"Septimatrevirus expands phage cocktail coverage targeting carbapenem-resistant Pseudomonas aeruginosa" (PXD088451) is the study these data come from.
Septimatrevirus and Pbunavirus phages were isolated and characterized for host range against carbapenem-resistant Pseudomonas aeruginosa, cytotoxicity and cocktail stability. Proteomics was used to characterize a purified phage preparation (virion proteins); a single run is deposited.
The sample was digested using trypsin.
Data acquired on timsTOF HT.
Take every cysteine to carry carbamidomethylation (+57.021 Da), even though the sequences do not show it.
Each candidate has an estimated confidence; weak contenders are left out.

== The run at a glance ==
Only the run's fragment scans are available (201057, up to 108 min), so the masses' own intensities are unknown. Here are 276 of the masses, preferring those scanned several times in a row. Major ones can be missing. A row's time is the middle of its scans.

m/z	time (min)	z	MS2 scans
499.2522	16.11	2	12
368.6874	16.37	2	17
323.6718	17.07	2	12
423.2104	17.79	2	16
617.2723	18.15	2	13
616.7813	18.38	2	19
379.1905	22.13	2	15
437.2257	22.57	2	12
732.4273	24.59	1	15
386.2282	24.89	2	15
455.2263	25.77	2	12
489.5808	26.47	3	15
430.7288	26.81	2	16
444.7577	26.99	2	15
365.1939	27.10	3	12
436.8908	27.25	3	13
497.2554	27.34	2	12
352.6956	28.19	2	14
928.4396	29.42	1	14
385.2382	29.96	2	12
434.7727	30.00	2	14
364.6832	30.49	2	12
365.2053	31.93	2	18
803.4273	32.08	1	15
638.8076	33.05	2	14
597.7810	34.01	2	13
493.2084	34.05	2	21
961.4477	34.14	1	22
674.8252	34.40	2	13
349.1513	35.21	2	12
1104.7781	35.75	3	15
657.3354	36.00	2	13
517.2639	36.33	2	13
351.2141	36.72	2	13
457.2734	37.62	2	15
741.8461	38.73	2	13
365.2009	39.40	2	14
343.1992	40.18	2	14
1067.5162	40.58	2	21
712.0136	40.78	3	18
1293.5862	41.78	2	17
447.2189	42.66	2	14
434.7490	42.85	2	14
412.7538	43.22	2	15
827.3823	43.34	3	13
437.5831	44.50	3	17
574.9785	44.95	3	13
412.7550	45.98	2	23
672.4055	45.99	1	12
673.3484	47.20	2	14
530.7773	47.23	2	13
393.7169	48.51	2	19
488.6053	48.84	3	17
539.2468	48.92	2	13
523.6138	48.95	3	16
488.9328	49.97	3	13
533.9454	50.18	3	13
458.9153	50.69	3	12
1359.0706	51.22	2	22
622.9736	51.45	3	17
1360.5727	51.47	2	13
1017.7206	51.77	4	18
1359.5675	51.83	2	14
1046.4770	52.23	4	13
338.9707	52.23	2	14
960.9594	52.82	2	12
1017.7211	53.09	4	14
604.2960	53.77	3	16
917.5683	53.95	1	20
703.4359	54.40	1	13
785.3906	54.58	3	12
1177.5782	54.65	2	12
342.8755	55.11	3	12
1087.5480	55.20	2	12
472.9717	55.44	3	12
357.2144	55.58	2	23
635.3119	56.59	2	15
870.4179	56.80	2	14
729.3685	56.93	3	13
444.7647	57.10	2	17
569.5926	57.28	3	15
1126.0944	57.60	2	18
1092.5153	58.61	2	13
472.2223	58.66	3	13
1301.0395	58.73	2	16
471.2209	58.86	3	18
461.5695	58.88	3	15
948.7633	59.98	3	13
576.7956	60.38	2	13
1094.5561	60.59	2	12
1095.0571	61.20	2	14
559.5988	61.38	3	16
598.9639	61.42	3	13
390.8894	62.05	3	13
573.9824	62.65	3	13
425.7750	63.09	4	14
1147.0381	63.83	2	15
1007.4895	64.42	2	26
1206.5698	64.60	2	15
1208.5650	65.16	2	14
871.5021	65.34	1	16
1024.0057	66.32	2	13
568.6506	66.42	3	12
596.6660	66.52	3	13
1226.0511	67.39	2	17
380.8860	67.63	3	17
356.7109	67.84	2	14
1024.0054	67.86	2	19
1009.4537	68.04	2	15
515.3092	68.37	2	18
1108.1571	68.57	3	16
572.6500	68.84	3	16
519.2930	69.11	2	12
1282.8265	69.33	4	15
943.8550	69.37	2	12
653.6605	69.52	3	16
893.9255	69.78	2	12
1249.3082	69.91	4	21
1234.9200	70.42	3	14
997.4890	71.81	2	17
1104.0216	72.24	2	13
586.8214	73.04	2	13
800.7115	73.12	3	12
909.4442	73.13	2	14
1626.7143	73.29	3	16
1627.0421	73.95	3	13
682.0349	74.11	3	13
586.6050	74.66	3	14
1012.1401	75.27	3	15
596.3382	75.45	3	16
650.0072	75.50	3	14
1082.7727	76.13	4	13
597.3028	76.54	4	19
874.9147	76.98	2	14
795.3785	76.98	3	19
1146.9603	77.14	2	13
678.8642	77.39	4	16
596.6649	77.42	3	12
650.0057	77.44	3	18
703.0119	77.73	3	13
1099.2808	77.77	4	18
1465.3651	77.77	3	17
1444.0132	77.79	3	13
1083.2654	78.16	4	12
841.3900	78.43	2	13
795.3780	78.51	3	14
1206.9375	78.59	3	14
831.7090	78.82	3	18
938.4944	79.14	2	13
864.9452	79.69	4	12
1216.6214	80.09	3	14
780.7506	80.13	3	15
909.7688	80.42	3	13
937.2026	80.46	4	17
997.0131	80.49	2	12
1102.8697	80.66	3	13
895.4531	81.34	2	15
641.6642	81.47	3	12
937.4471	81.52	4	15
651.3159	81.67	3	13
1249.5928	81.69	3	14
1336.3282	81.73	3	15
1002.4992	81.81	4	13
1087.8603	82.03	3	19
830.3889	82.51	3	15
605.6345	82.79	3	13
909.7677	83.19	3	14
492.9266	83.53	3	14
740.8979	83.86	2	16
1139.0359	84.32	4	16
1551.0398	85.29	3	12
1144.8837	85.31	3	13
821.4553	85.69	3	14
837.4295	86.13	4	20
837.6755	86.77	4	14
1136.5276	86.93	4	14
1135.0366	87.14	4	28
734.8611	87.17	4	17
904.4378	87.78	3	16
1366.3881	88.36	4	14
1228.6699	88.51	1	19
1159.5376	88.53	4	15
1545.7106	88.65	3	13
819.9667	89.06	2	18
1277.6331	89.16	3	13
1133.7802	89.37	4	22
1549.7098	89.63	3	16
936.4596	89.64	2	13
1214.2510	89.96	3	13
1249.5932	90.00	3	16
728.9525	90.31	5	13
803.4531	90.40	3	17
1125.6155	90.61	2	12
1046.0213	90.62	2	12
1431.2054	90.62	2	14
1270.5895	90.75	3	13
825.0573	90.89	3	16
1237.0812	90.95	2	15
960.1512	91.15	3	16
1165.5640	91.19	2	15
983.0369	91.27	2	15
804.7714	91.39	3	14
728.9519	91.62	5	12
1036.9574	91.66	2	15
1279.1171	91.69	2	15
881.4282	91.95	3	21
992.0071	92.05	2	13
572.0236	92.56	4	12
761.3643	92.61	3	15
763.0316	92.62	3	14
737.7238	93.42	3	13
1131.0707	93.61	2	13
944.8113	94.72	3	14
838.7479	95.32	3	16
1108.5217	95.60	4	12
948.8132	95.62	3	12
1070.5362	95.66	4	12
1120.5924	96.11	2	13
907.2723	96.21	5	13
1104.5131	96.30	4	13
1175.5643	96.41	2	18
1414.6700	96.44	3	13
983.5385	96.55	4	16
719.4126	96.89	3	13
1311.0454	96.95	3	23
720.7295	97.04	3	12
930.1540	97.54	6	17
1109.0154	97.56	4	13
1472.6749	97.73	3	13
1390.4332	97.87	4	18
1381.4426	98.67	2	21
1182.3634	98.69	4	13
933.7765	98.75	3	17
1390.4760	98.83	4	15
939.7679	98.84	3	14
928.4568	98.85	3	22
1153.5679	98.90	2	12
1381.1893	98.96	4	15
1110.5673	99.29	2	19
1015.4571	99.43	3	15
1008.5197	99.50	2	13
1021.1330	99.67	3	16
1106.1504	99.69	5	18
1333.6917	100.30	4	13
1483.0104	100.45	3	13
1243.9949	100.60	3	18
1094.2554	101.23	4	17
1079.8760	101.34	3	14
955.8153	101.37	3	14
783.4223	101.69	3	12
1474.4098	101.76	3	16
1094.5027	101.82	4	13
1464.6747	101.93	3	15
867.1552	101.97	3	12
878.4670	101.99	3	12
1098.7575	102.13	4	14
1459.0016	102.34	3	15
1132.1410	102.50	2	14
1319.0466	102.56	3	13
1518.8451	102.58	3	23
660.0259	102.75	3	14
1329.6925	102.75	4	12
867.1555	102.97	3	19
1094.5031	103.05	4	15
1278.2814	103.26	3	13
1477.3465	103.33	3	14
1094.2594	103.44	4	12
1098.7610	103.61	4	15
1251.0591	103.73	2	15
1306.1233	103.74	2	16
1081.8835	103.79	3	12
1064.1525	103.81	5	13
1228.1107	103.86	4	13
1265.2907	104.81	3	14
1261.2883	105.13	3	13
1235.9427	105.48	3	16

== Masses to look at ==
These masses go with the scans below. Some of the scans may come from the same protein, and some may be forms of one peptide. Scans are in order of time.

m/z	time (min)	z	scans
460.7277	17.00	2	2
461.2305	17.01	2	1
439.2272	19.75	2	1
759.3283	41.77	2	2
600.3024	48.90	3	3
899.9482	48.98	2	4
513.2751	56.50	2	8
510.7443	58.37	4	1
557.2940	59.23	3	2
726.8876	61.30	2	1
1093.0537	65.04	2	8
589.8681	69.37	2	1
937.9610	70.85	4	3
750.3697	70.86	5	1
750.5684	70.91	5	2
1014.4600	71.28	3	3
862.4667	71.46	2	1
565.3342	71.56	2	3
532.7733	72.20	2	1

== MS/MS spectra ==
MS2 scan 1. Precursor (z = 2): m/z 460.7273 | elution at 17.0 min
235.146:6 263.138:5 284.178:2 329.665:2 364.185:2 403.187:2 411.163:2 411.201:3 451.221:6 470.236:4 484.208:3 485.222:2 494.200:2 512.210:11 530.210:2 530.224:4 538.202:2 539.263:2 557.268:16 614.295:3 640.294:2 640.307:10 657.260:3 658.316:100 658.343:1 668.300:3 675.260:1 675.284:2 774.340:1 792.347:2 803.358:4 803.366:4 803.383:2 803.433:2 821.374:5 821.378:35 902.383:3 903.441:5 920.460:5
Possible peptides: {"VYTSGEHK": "firm, 99%"}
Marked peaks: a2+ = 235.146 | b2+ = 263.138 | y6++ = 329.665 | b3+ = 364.185 | internal SGEH = 411.163 | y7++ = 411.201 | b4+ = 451.221 | y4+ = 470.236 | y5-H2O+ = 539.263 | y5+ = 557.268 | y6-H2O+ = 640.307 | y6+ = 658.316 | b7+ = 774.340 | y7-H2O+ = 803.366 | y7+ = 821.378

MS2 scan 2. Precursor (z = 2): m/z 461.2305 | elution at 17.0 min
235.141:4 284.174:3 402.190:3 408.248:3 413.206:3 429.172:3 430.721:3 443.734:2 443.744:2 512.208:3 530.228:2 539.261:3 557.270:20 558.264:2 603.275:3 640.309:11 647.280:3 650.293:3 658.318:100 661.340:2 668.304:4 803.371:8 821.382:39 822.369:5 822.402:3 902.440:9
Possible peptides: {"VYTSGEHK isolated at M+1": "firm, 99%"}
Marked peaks: y2+ = 284.174 | y7-H2O++ = 402.190 | y5-H2O+ = 539.261 | y5+ = 557.270 | y6-H2O+ = 640.309 | y6+ = 658.318 | y7-H2O+ = 803.371 | y7+ = 821.382

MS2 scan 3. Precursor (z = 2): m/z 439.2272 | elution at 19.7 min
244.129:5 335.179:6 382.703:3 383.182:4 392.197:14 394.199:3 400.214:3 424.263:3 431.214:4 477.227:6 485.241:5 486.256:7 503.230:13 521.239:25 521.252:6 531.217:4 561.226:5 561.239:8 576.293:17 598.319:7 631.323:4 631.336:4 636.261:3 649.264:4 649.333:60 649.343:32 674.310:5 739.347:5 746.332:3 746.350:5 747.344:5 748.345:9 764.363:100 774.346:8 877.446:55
Possible peptides: {"LDKEGMGK": "firm, 99%"}
Marked peaks: internal DK = 244.129 | y3+ = 335.179 | y4+ = 392.197 | b4+ = 486.256 | y5-H2O+ = 503.230 | y5+ = 521.239 | y6-H2O+ = 631.323 | y6+ = 649.333 | b6+ = 674.310 | y7-H2O+ = 746.350 | y7-NH3+ = 747.344 | y7+ = 764.363 | p+ = 877.446

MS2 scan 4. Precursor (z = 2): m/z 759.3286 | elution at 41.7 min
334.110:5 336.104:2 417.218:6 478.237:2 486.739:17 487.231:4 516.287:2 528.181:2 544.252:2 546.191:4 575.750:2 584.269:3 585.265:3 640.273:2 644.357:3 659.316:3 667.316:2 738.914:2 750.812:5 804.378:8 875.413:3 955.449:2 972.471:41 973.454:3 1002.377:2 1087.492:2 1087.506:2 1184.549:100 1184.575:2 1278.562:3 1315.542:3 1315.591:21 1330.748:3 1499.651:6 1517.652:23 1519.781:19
Possible peptides: {"SDMPDPACQVNQR": "firm, 99%"}
Marked peaks: b3+ = 334.110 | y3+ = 417.218 | y8++ = 486.739 | y4+ = 516.287 | b5-H2O+ = 528.181 | y9++ = 544.252 | b5+ = 546.191 | y10-NH3++ = 584.269 | y5+ = 644.357 | p-NH3++ = 750.812 | y6+ = 804.378 | y7+ = 875.413 | y8-NH3+ = 955.449 | y8+ = 972.471 | b9+ = 1002.377 | y9+ = 1087.492 | y10+ = 1184.549 | y11+ = 1315.591 | p+ = 1517.652

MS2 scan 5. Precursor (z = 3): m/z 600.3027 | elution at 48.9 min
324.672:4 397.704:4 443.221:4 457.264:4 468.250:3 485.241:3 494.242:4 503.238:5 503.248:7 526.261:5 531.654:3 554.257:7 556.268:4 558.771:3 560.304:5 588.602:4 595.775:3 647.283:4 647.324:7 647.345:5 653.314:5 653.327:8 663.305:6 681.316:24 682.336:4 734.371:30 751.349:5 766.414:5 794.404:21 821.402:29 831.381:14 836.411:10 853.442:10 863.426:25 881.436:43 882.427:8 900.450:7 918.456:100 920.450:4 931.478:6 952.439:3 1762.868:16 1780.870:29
Possible peptides: {"LDVHSELSPSSSQDGLK": "good, 90%"}
Marked peaks: b7++ = 397.704 | y10-H2O++ = 494.242 | y10++ = 503.248 | y5+ = 560.304 | y6+ = 647.345 | a6+ = 653.327 | b6-H2O+ = 663.305 | b6+ = 681.316 | y7+ = 734.371 | a7+ = 766.414 | b7+ = 794.404 | y8+ = 821.402 | a8+ = 853.442 | b8-H2O+ = 863.426 | b8+ = 881.436 | y9-H2O+ = 900.450 | y9+ = 918.456

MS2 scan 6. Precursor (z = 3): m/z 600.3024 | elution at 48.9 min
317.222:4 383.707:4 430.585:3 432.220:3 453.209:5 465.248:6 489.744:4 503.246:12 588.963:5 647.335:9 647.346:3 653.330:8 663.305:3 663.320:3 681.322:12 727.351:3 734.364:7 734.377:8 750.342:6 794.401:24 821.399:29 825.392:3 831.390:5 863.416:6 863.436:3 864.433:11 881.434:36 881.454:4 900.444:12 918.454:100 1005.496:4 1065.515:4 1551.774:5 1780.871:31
Same precursor as scan 5 and at about the same time. Recurring here: scan 5's b6+, b7+, b8+, y6+, y7+, y8+, y9+ and y10++.
Possible peptides: {"LDVHSELSPSSSQDGLK": "firm, 99%"}
Marked peaks: y3+ = 317.222 | b8-H2O++ = 432.220 | internal VHSE = 453.209 | b4+ = 465.248 | b9++ = 489.744 | y10++ = 503.246 | y6+ = 647.335 | b6-H2O+ = 663.305 | b6+ = 681.322 | y14-H2O++ = 727.351 | y7+ = 734.364 | b7+ = 794.401 | y8+ = 821.399 | b8-H2O+ = 863.416 | b8+ = 881.434 | y9-H2O+ = 900.444 | y9+ = 918.454 | y10+ = 1005.496 | b10+ = 1065.515

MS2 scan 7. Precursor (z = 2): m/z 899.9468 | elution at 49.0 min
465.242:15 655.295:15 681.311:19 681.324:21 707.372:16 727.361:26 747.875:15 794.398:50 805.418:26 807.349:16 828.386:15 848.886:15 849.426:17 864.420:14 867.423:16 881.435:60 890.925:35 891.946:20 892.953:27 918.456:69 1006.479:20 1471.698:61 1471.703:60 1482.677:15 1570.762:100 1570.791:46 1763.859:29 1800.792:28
The same neutral mass as scan 6, at another charge and at about the same time. Shared peaks include that scan's b4+, b6+, b7+, b8+ and y9+.
Possible peptides: {"LDVHSELSPSSSQDGLK": "good, 90%"}
Marked peaks: b4+ = 465.242 | b6+ = 681.324 | y14-H2O++ = 727.361 | b7+ = 794.398 | b8+ = 881.435 | p-H2O++ = 890.925 | y9+ = 918.456 | y14+ = 1471.703 | b14+ = 1482.677 | y15+ = 1570.762

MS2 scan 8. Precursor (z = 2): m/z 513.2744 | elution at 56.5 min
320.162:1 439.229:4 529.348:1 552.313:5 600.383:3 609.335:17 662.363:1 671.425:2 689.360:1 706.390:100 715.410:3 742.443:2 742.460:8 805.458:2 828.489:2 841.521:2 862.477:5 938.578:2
Possible peptides: {"YGVPGLTYR": "firm, 99%"}
Marked peaks: b3+ = 320.162 | y3+ = 439.229 | y4+ = 552.313 | y5+ = 609.335 | y6-NH3+ = 689.360 | y6+ = 706.390 | y7+ = 805.458 | y8+ = 862.477

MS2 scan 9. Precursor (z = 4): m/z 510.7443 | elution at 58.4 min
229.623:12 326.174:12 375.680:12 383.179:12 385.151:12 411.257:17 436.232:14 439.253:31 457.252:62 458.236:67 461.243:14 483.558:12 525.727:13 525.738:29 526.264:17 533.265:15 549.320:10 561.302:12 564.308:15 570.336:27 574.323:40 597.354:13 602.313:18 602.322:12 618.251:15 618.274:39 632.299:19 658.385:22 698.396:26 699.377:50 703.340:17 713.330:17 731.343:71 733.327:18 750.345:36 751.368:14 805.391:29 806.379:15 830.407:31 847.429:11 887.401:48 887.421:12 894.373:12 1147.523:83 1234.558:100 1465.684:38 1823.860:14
Possible peptides: unidentified
A peptide near this m/z would explain some peaks: AGSM(ox)PTGLVQIPNAR [z=3] - y4+ = 457.252 | y5+ = 570.336 | b7+ = 618.251 | y6+ = 698.396 | b8+ = 731.343 | b9+ = 830.407

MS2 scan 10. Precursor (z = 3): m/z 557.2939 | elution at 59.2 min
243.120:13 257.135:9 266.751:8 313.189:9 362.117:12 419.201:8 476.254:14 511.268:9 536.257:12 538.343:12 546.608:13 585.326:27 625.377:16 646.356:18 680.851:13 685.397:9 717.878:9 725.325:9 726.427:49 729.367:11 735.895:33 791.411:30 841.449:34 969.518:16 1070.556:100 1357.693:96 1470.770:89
Possible peptides: {"AQIGMVTQDTSLLHR": "firm, 99%"}
Marked peaks: b3+ = 313.189 | y8-H2O++ = 476.254 | y4+ = 538.343 | y10++ = 585.326 | y5+ = 625.377 | y6+ = 726.427 | y13++ = 735.895 | y14-NH3++ = 791.411 | y7+ = 841.449 | y8+ = 969.518 | y9+ = 1070.556 | y12+ = 1357.693 | y13+ = 1470.770

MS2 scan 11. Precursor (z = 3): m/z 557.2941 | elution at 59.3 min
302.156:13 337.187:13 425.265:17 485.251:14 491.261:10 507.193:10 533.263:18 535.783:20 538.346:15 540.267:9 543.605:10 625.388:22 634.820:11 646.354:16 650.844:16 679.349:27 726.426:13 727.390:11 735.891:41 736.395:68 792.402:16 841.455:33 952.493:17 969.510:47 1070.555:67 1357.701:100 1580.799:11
Same precursor as scan 10 and at about the same time. Shared peaks include scan 10's y4+, y5+, y6+, y7+, y8+, y9+, y12+ and y13++.
Possible peptides: {"AQIGMVTQDTSLLHR": "firm, 99%"}
Marked peaks: y3+ = 425.265 | y9++ = 535.783 | y4+ = 538.346 | y5+ = 625.388 | y11++ = 650.844 | y12++ = 679.349 | y6+ = 726.426 | y13++ = 735.891 | y13++ 13C = 736.395 | y7+ = 841.455 | y8-NH3+ = 952.493 | y8+ = 969.510 | y9+ = 1070.555 | y12+ = 1357.701

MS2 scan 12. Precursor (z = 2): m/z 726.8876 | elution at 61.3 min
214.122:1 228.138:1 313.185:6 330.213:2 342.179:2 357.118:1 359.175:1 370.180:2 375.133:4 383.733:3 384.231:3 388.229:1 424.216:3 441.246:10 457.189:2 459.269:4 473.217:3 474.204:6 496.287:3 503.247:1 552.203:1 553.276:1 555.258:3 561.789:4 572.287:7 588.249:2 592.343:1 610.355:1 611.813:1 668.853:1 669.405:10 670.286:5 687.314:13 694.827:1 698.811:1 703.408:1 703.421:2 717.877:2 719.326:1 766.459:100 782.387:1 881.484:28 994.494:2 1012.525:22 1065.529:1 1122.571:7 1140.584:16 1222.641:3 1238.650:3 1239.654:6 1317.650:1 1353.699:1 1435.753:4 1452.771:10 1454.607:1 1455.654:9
Possible peptides: {"VNVQMDPPLANVR": "firm, 99%"}
Marked peaks: b2+ = 214.122 | b3+ = 313.185 | internal NVQ = 342.179 | internal VQM = 359.175 | internal QMD = 375.133 | y7++ = 383.733 | y3+ = 388.229 | b4-NH3+ = 424.216 | b4+ = 441.246 | y4+ = 459.269 | internal NVQM = 473.217 | internal VQMD = 474.204 | b5-NH3+ = 555.258 | y10-H2O++ = 561.789 | b5+ = 572.287 | internal PPLANV = 592.343 | y11-NH3++ = 611.813 | y6+ = 669.405 | b6-NH3+ = 670.286 | b6+ = 687.314 | p-H2O++ = 717.877 | y7+ = 766.459 | y8+ = 881.484 | y9+ = 1012.525 | y10-H2O+ = 1122.571 | y10+ = 1140.584 | y11+ = 1239.654 | y12+ = 1353.699 | p+ = 1452.771

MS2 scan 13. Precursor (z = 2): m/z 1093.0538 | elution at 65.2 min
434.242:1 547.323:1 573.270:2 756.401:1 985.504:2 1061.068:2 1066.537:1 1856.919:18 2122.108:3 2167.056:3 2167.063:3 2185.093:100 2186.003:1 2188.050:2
Possible peptides: unassigned

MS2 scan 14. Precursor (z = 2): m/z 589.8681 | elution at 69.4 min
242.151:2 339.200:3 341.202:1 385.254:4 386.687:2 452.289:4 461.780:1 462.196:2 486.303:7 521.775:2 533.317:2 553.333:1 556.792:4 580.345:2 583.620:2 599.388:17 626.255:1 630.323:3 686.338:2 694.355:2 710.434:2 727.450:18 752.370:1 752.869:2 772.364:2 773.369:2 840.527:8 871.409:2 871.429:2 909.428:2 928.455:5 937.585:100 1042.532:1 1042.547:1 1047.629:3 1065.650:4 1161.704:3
Possible peptides: {"LQPLQITPLR": "firm, 99%"}
Marked peaks: b2+ = 242.151 | b3+ = 339.200 | y3+ = 385.254 | b4+ = 452.289 | y4+ = 486.303 | y9++ = 533.317 | internal PLQIT = 553.333 | b5+ = 580.345 | y5+ = 599.388 | y6+ = 727.450 | y7+ = 840.527 | y8+ = 937.585 | y9-H2O+ = 1047.629 | y9+ = 1065.650

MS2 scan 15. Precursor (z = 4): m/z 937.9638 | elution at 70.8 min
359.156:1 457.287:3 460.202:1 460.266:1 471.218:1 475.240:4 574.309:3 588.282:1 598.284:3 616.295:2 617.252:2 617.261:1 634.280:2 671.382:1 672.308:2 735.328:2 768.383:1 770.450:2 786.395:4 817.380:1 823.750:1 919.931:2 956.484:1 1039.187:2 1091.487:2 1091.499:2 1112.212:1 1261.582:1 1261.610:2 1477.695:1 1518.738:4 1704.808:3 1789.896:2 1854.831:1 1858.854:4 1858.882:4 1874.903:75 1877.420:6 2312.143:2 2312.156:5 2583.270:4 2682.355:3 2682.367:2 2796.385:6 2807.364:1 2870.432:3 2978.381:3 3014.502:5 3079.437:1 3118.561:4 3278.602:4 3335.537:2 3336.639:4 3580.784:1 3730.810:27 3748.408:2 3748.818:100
Possible peptides: {"LGNEGYTFANVN(deam)GVPEAHDDDKTVSVTFVVDPGKR": "fair, 75%", "LGNEGYTFAN(deam)VNGVPEAHDDDKTVSVTFVVDPGKR": "speculative, 5%", "other": "speculative, 20%"}
The peaks do not settle the modification site.
Marked peaks (top candidate): y4+ = 457.287 | b5+ = 471.218 | b6-NH3+ = 617.261 | b6+ = 634.280 | y6+ = 671.382 | b7+ = 735.328 | y7+ = 770.450 | y27+++ = 956.484 | y29+++ = 1039.187 | b18-NH3+ = 1854.831 | p++ = 1874.903 | y21+ = 2312.156 | y24+ = 2583.270 | y25+ = 2682.355 | y26+ = 2796.385 | y28+ = 3014.502 | y30+ = 3278.602 | p+ = 3748.818

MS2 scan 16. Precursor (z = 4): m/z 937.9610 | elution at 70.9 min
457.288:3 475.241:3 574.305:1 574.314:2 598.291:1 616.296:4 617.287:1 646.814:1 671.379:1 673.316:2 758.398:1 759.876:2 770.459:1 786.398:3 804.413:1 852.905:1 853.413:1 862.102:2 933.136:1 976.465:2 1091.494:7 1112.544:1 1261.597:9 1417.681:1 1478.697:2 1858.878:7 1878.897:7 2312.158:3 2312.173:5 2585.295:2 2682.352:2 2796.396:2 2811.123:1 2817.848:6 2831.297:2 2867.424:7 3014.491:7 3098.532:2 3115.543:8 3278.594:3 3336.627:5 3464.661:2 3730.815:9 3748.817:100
Possible peptides: {"LGNEGYTFANVN(deam)GVPEAHDDDKTVSVTFVVDPGKR": "fair, 70%", "LGNEGYTFAN(deam)VNGVPEAHDDDKTVSVTFVVDPGKR": "speculative, 10%", "other": "speculative, 20%"}
The peaks do not settle the modification site.
Marked peaks (top candidate): y4+ = 457.288 | y6+ = 671.379 | y7+ = 770.459 | y22+++ = 804.413 | y31+++ = 1112.544 | y21+ = 2312.158 | y25+ = 2682.352 | y26+ = 2796.396 | y27+ = 2867.424 | y28+ = 3014.491 | y29-NH3+ = 3098.532 | y29+ = 3115.543 | y30+ = 3278.594 | y32+ = 3464.661 | p+ = 3748.817

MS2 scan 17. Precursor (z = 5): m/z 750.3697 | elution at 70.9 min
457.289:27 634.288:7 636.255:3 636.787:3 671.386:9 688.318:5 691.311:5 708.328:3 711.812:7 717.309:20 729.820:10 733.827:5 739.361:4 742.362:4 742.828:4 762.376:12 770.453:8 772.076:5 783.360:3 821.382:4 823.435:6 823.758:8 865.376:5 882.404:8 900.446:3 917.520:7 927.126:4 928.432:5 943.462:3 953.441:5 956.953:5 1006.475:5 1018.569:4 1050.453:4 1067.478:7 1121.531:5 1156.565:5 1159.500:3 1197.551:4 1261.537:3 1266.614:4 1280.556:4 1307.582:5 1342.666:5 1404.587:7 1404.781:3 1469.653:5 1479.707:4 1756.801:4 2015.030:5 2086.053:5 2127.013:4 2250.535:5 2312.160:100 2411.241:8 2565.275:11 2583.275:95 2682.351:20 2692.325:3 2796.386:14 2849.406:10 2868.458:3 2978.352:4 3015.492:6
Possible peptides: {"LGNEGYTFANVNGVPEAHDDDKTVSVTFVVDPGKR": "good, 90%"}
Marked peaks: y4+ = 457.289 | b6+ = 634.288 | y6+ = 671.386 | b7-H2O+ = 717.309 | y7+ = 770.453 | y23+++ = 823.435 | b8-NH3+ = 865.376 | b8+ = 882.404 | y8+ = 917.520 | b9+ = 953.441 | y9+ = 1018.569 | b10-NH3+ = 1050.453 | b10+ = 1067.478 | y21++ = 1156.565 | b25-NH3++ = 1307.582 | y13+ = 1404.781 | y18+ = 2015.030 | y19+ = 2086.053 | y21+ = 2312.160 | y22+ = 2411.241 | y24-NH3+ = 2565.275 | y27-NH3+ = 2849.406 | b28+ = 2978.352

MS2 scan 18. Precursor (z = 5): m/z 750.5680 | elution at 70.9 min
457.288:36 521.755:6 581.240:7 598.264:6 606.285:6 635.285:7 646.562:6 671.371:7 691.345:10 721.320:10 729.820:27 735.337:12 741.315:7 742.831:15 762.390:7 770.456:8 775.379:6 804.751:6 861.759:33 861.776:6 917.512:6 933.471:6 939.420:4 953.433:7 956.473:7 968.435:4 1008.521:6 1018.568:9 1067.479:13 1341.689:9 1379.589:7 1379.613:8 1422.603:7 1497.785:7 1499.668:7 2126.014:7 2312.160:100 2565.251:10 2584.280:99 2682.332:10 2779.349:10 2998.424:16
Against scan 17, the neutral mass is about 0.99 Da heavier. The peaks in common include scan 17's b9+, b10+, y4+, y6+, y7+, y8+, y9+ and y21+.
Possible peptides: {"LGNEGYTFANVN(deam)GVPEAHDDDKTVSVTFVVDPGKR": "fair, 80%", "other": "speculative, 20%"}
Marked peaks: y4+ = 457.288 | y6+ = 671.371 | b7+ = 735.337 | y7+ = 770.456 | y24+++ = 861.759 | y8+ = 917.512 | b9+ = 953.433 | y27+++ = 956.473 | y9+ = 1018.568 | b10+ = 1067.479 | y25++ = 1341.689 | y21+ = 2312.160 | y24-H2O+ = 2565.251 | y25+ = 2682.332 | y26-NH3+ = 2779.349

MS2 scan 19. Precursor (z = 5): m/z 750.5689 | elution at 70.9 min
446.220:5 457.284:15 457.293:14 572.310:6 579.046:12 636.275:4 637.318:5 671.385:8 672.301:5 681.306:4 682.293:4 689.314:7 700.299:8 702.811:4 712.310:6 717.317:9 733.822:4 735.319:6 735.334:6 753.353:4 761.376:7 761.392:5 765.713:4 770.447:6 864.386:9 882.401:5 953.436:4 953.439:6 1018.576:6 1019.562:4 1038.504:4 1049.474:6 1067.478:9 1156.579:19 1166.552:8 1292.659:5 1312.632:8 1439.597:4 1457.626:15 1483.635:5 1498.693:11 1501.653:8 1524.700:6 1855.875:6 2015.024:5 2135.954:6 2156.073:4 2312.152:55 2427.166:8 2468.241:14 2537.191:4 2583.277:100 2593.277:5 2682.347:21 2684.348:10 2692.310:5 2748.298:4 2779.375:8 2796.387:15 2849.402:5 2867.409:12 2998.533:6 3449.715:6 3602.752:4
Compared with scan 17, this peptide measures about 1.00 Da heavier. Recurring here: that scan's b10+, y4+, y6+, y7+, y9+, y18+, y21+ and y21++.
Possible peptides: {"LGNEGYTFANVN(deam)GVPEAHDDDKTVSVTFVVDPGKR": "good, 85%", "other": "speculative, 15%"}
Marked peaks: y4+ = 457.284 | y5+ = 572.310 | y6+ = 671.385 | b7-H2O+ = 717.317 | b7+ = 735.334 | y7+ = 770.447 | b8-H2O+ = 864.386 | b8+ = 882.401 | b9+ = 953.436 | y9+ = 1018.576 | b10-H2O+ = 1049.474 | b10+ = 1067.478 | y21++ = 1156.579 | b11+ = 1166.552 | y18+ = 2015.024 | y21+ = 2312.152 | y23+ = 2468.241 | y24+ = 2583.277 | y25+ = 2682.347 | y26-NH3+ = 2779.375 | y26+ = 2796.387 | y27-H2O+ = 2849.402 | y27+ = 2867.409

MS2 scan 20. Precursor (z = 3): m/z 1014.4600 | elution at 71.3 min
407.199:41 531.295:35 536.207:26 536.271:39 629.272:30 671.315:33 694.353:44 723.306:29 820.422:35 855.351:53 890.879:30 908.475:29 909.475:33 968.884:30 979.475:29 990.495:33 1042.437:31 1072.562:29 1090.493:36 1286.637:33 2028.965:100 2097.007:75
Possible peptides: {"YVGSTYGDQANTYDGYAGSYTLYDAAVR": "good, 90%"}
Marked peaks: b4+ = 407.199 | y5+ = 531.295 | y9++ = 536.271 | b6+ = 671.315 | y6+ = 694.353 | y8+ = 908.475 | y8+ 13C = 909.475 | b10+ = 1042.437 | y12+ = 1286.637

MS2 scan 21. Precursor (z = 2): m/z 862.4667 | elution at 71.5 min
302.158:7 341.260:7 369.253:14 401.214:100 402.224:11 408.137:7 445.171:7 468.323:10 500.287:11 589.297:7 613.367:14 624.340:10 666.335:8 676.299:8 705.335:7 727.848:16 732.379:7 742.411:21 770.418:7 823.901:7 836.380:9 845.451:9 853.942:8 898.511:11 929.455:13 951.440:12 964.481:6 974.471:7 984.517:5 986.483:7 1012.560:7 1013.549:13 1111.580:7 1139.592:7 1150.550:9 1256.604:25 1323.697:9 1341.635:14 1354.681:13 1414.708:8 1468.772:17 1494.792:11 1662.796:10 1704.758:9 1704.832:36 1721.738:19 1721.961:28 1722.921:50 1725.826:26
Possible peptides: {"LAALVDENGVELVPER": "firm, 99%"}
Marked peaks: a4+ = 341.260 | b4+ = 369.253 | y3+ = 401.214 | b5+ = 468.323 | y4+ = 500.287 | y5+ = 613.367 | y6+ = 742.411 | y14++ = 770.418 | p-NH3++ = 853.942 | y8+ = 898.511 | y9+ = 1012.560 | b11+ = 1111.580 | y11+ = 1256.604 | b13+ = 1323.697 | y13+ = 1468.772

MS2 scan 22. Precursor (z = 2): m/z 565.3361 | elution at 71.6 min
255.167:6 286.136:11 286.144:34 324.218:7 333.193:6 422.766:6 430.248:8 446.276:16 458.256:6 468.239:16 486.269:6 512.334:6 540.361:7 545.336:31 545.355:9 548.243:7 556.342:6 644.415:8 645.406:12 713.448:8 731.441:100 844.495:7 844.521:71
Possible peptides: {"DAVLSVVISAR": "firm, 99%"}
Marked peaks: b3+ = 286.136 | y3+ = 333.193 | y8++ = 422.766 | y4+ = 446.276 | b5-H2O+ = 468.239 | y5+ = 545.336 | y6+ = 644.415 | y7+ = 731.441 | y8+ = 844.521

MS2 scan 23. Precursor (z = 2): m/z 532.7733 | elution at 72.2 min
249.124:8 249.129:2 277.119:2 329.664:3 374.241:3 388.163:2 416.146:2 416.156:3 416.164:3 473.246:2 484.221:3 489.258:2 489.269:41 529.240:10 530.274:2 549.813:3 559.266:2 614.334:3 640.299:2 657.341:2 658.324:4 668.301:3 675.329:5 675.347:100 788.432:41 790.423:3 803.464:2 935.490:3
Possible peptides: {"EFLWN(deam)NIK": "good, 95%"}
Marked peaks: a2+ = 249.124 | b2+ = 277.119 | y5-NH3++ = 329.664 | y3+ = 374.241 | internal WN(deam)N = 416.156 | y4+ = 489.269 | internal LWN(deam)N = 529.240 | y5-NH3+ = 658.324 | y5+ = 675.347 | y6+ = 788.432

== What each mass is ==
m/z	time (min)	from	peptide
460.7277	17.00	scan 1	VYTSGEHK
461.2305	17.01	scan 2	VYTSGEHK isolated at M+1
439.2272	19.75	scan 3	LDKEGMGK
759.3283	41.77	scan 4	SDMPDPACQVNQR
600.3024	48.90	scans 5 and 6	LDVHSELSPSSSQDGLK
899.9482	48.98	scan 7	LDVHSELSPSSSQDGLK
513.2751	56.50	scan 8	YGVPGLTYR
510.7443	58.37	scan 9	unlabelled
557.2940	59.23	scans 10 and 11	AQIGMVTQDTSLLHR
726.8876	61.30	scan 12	VNVQMDPPLANVR
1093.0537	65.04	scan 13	unlabelled
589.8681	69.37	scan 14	LQPLQITPLR
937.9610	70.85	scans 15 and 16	LGNEGYTFANVN(deam)GVPEAHDDDKTVSVTFVVDPGKR (uncertain)
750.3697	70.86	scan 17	LGNEGYTFANVNGVPEAHDDDKTVSVTFVVDPGKR
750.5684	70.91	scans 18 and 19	LGNEGYTFANVN(deam)GVPEAHDDDKTVSVTFVVDPGKR
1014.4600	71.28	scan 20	YVGSTYGDQANTYDGYAGSYTLYDAAVR
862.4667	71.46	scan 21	LAALVDENGVELVPER
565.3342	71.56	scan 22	DAVLSVVISAR
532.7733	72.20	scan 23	EFLWN(deam)NIK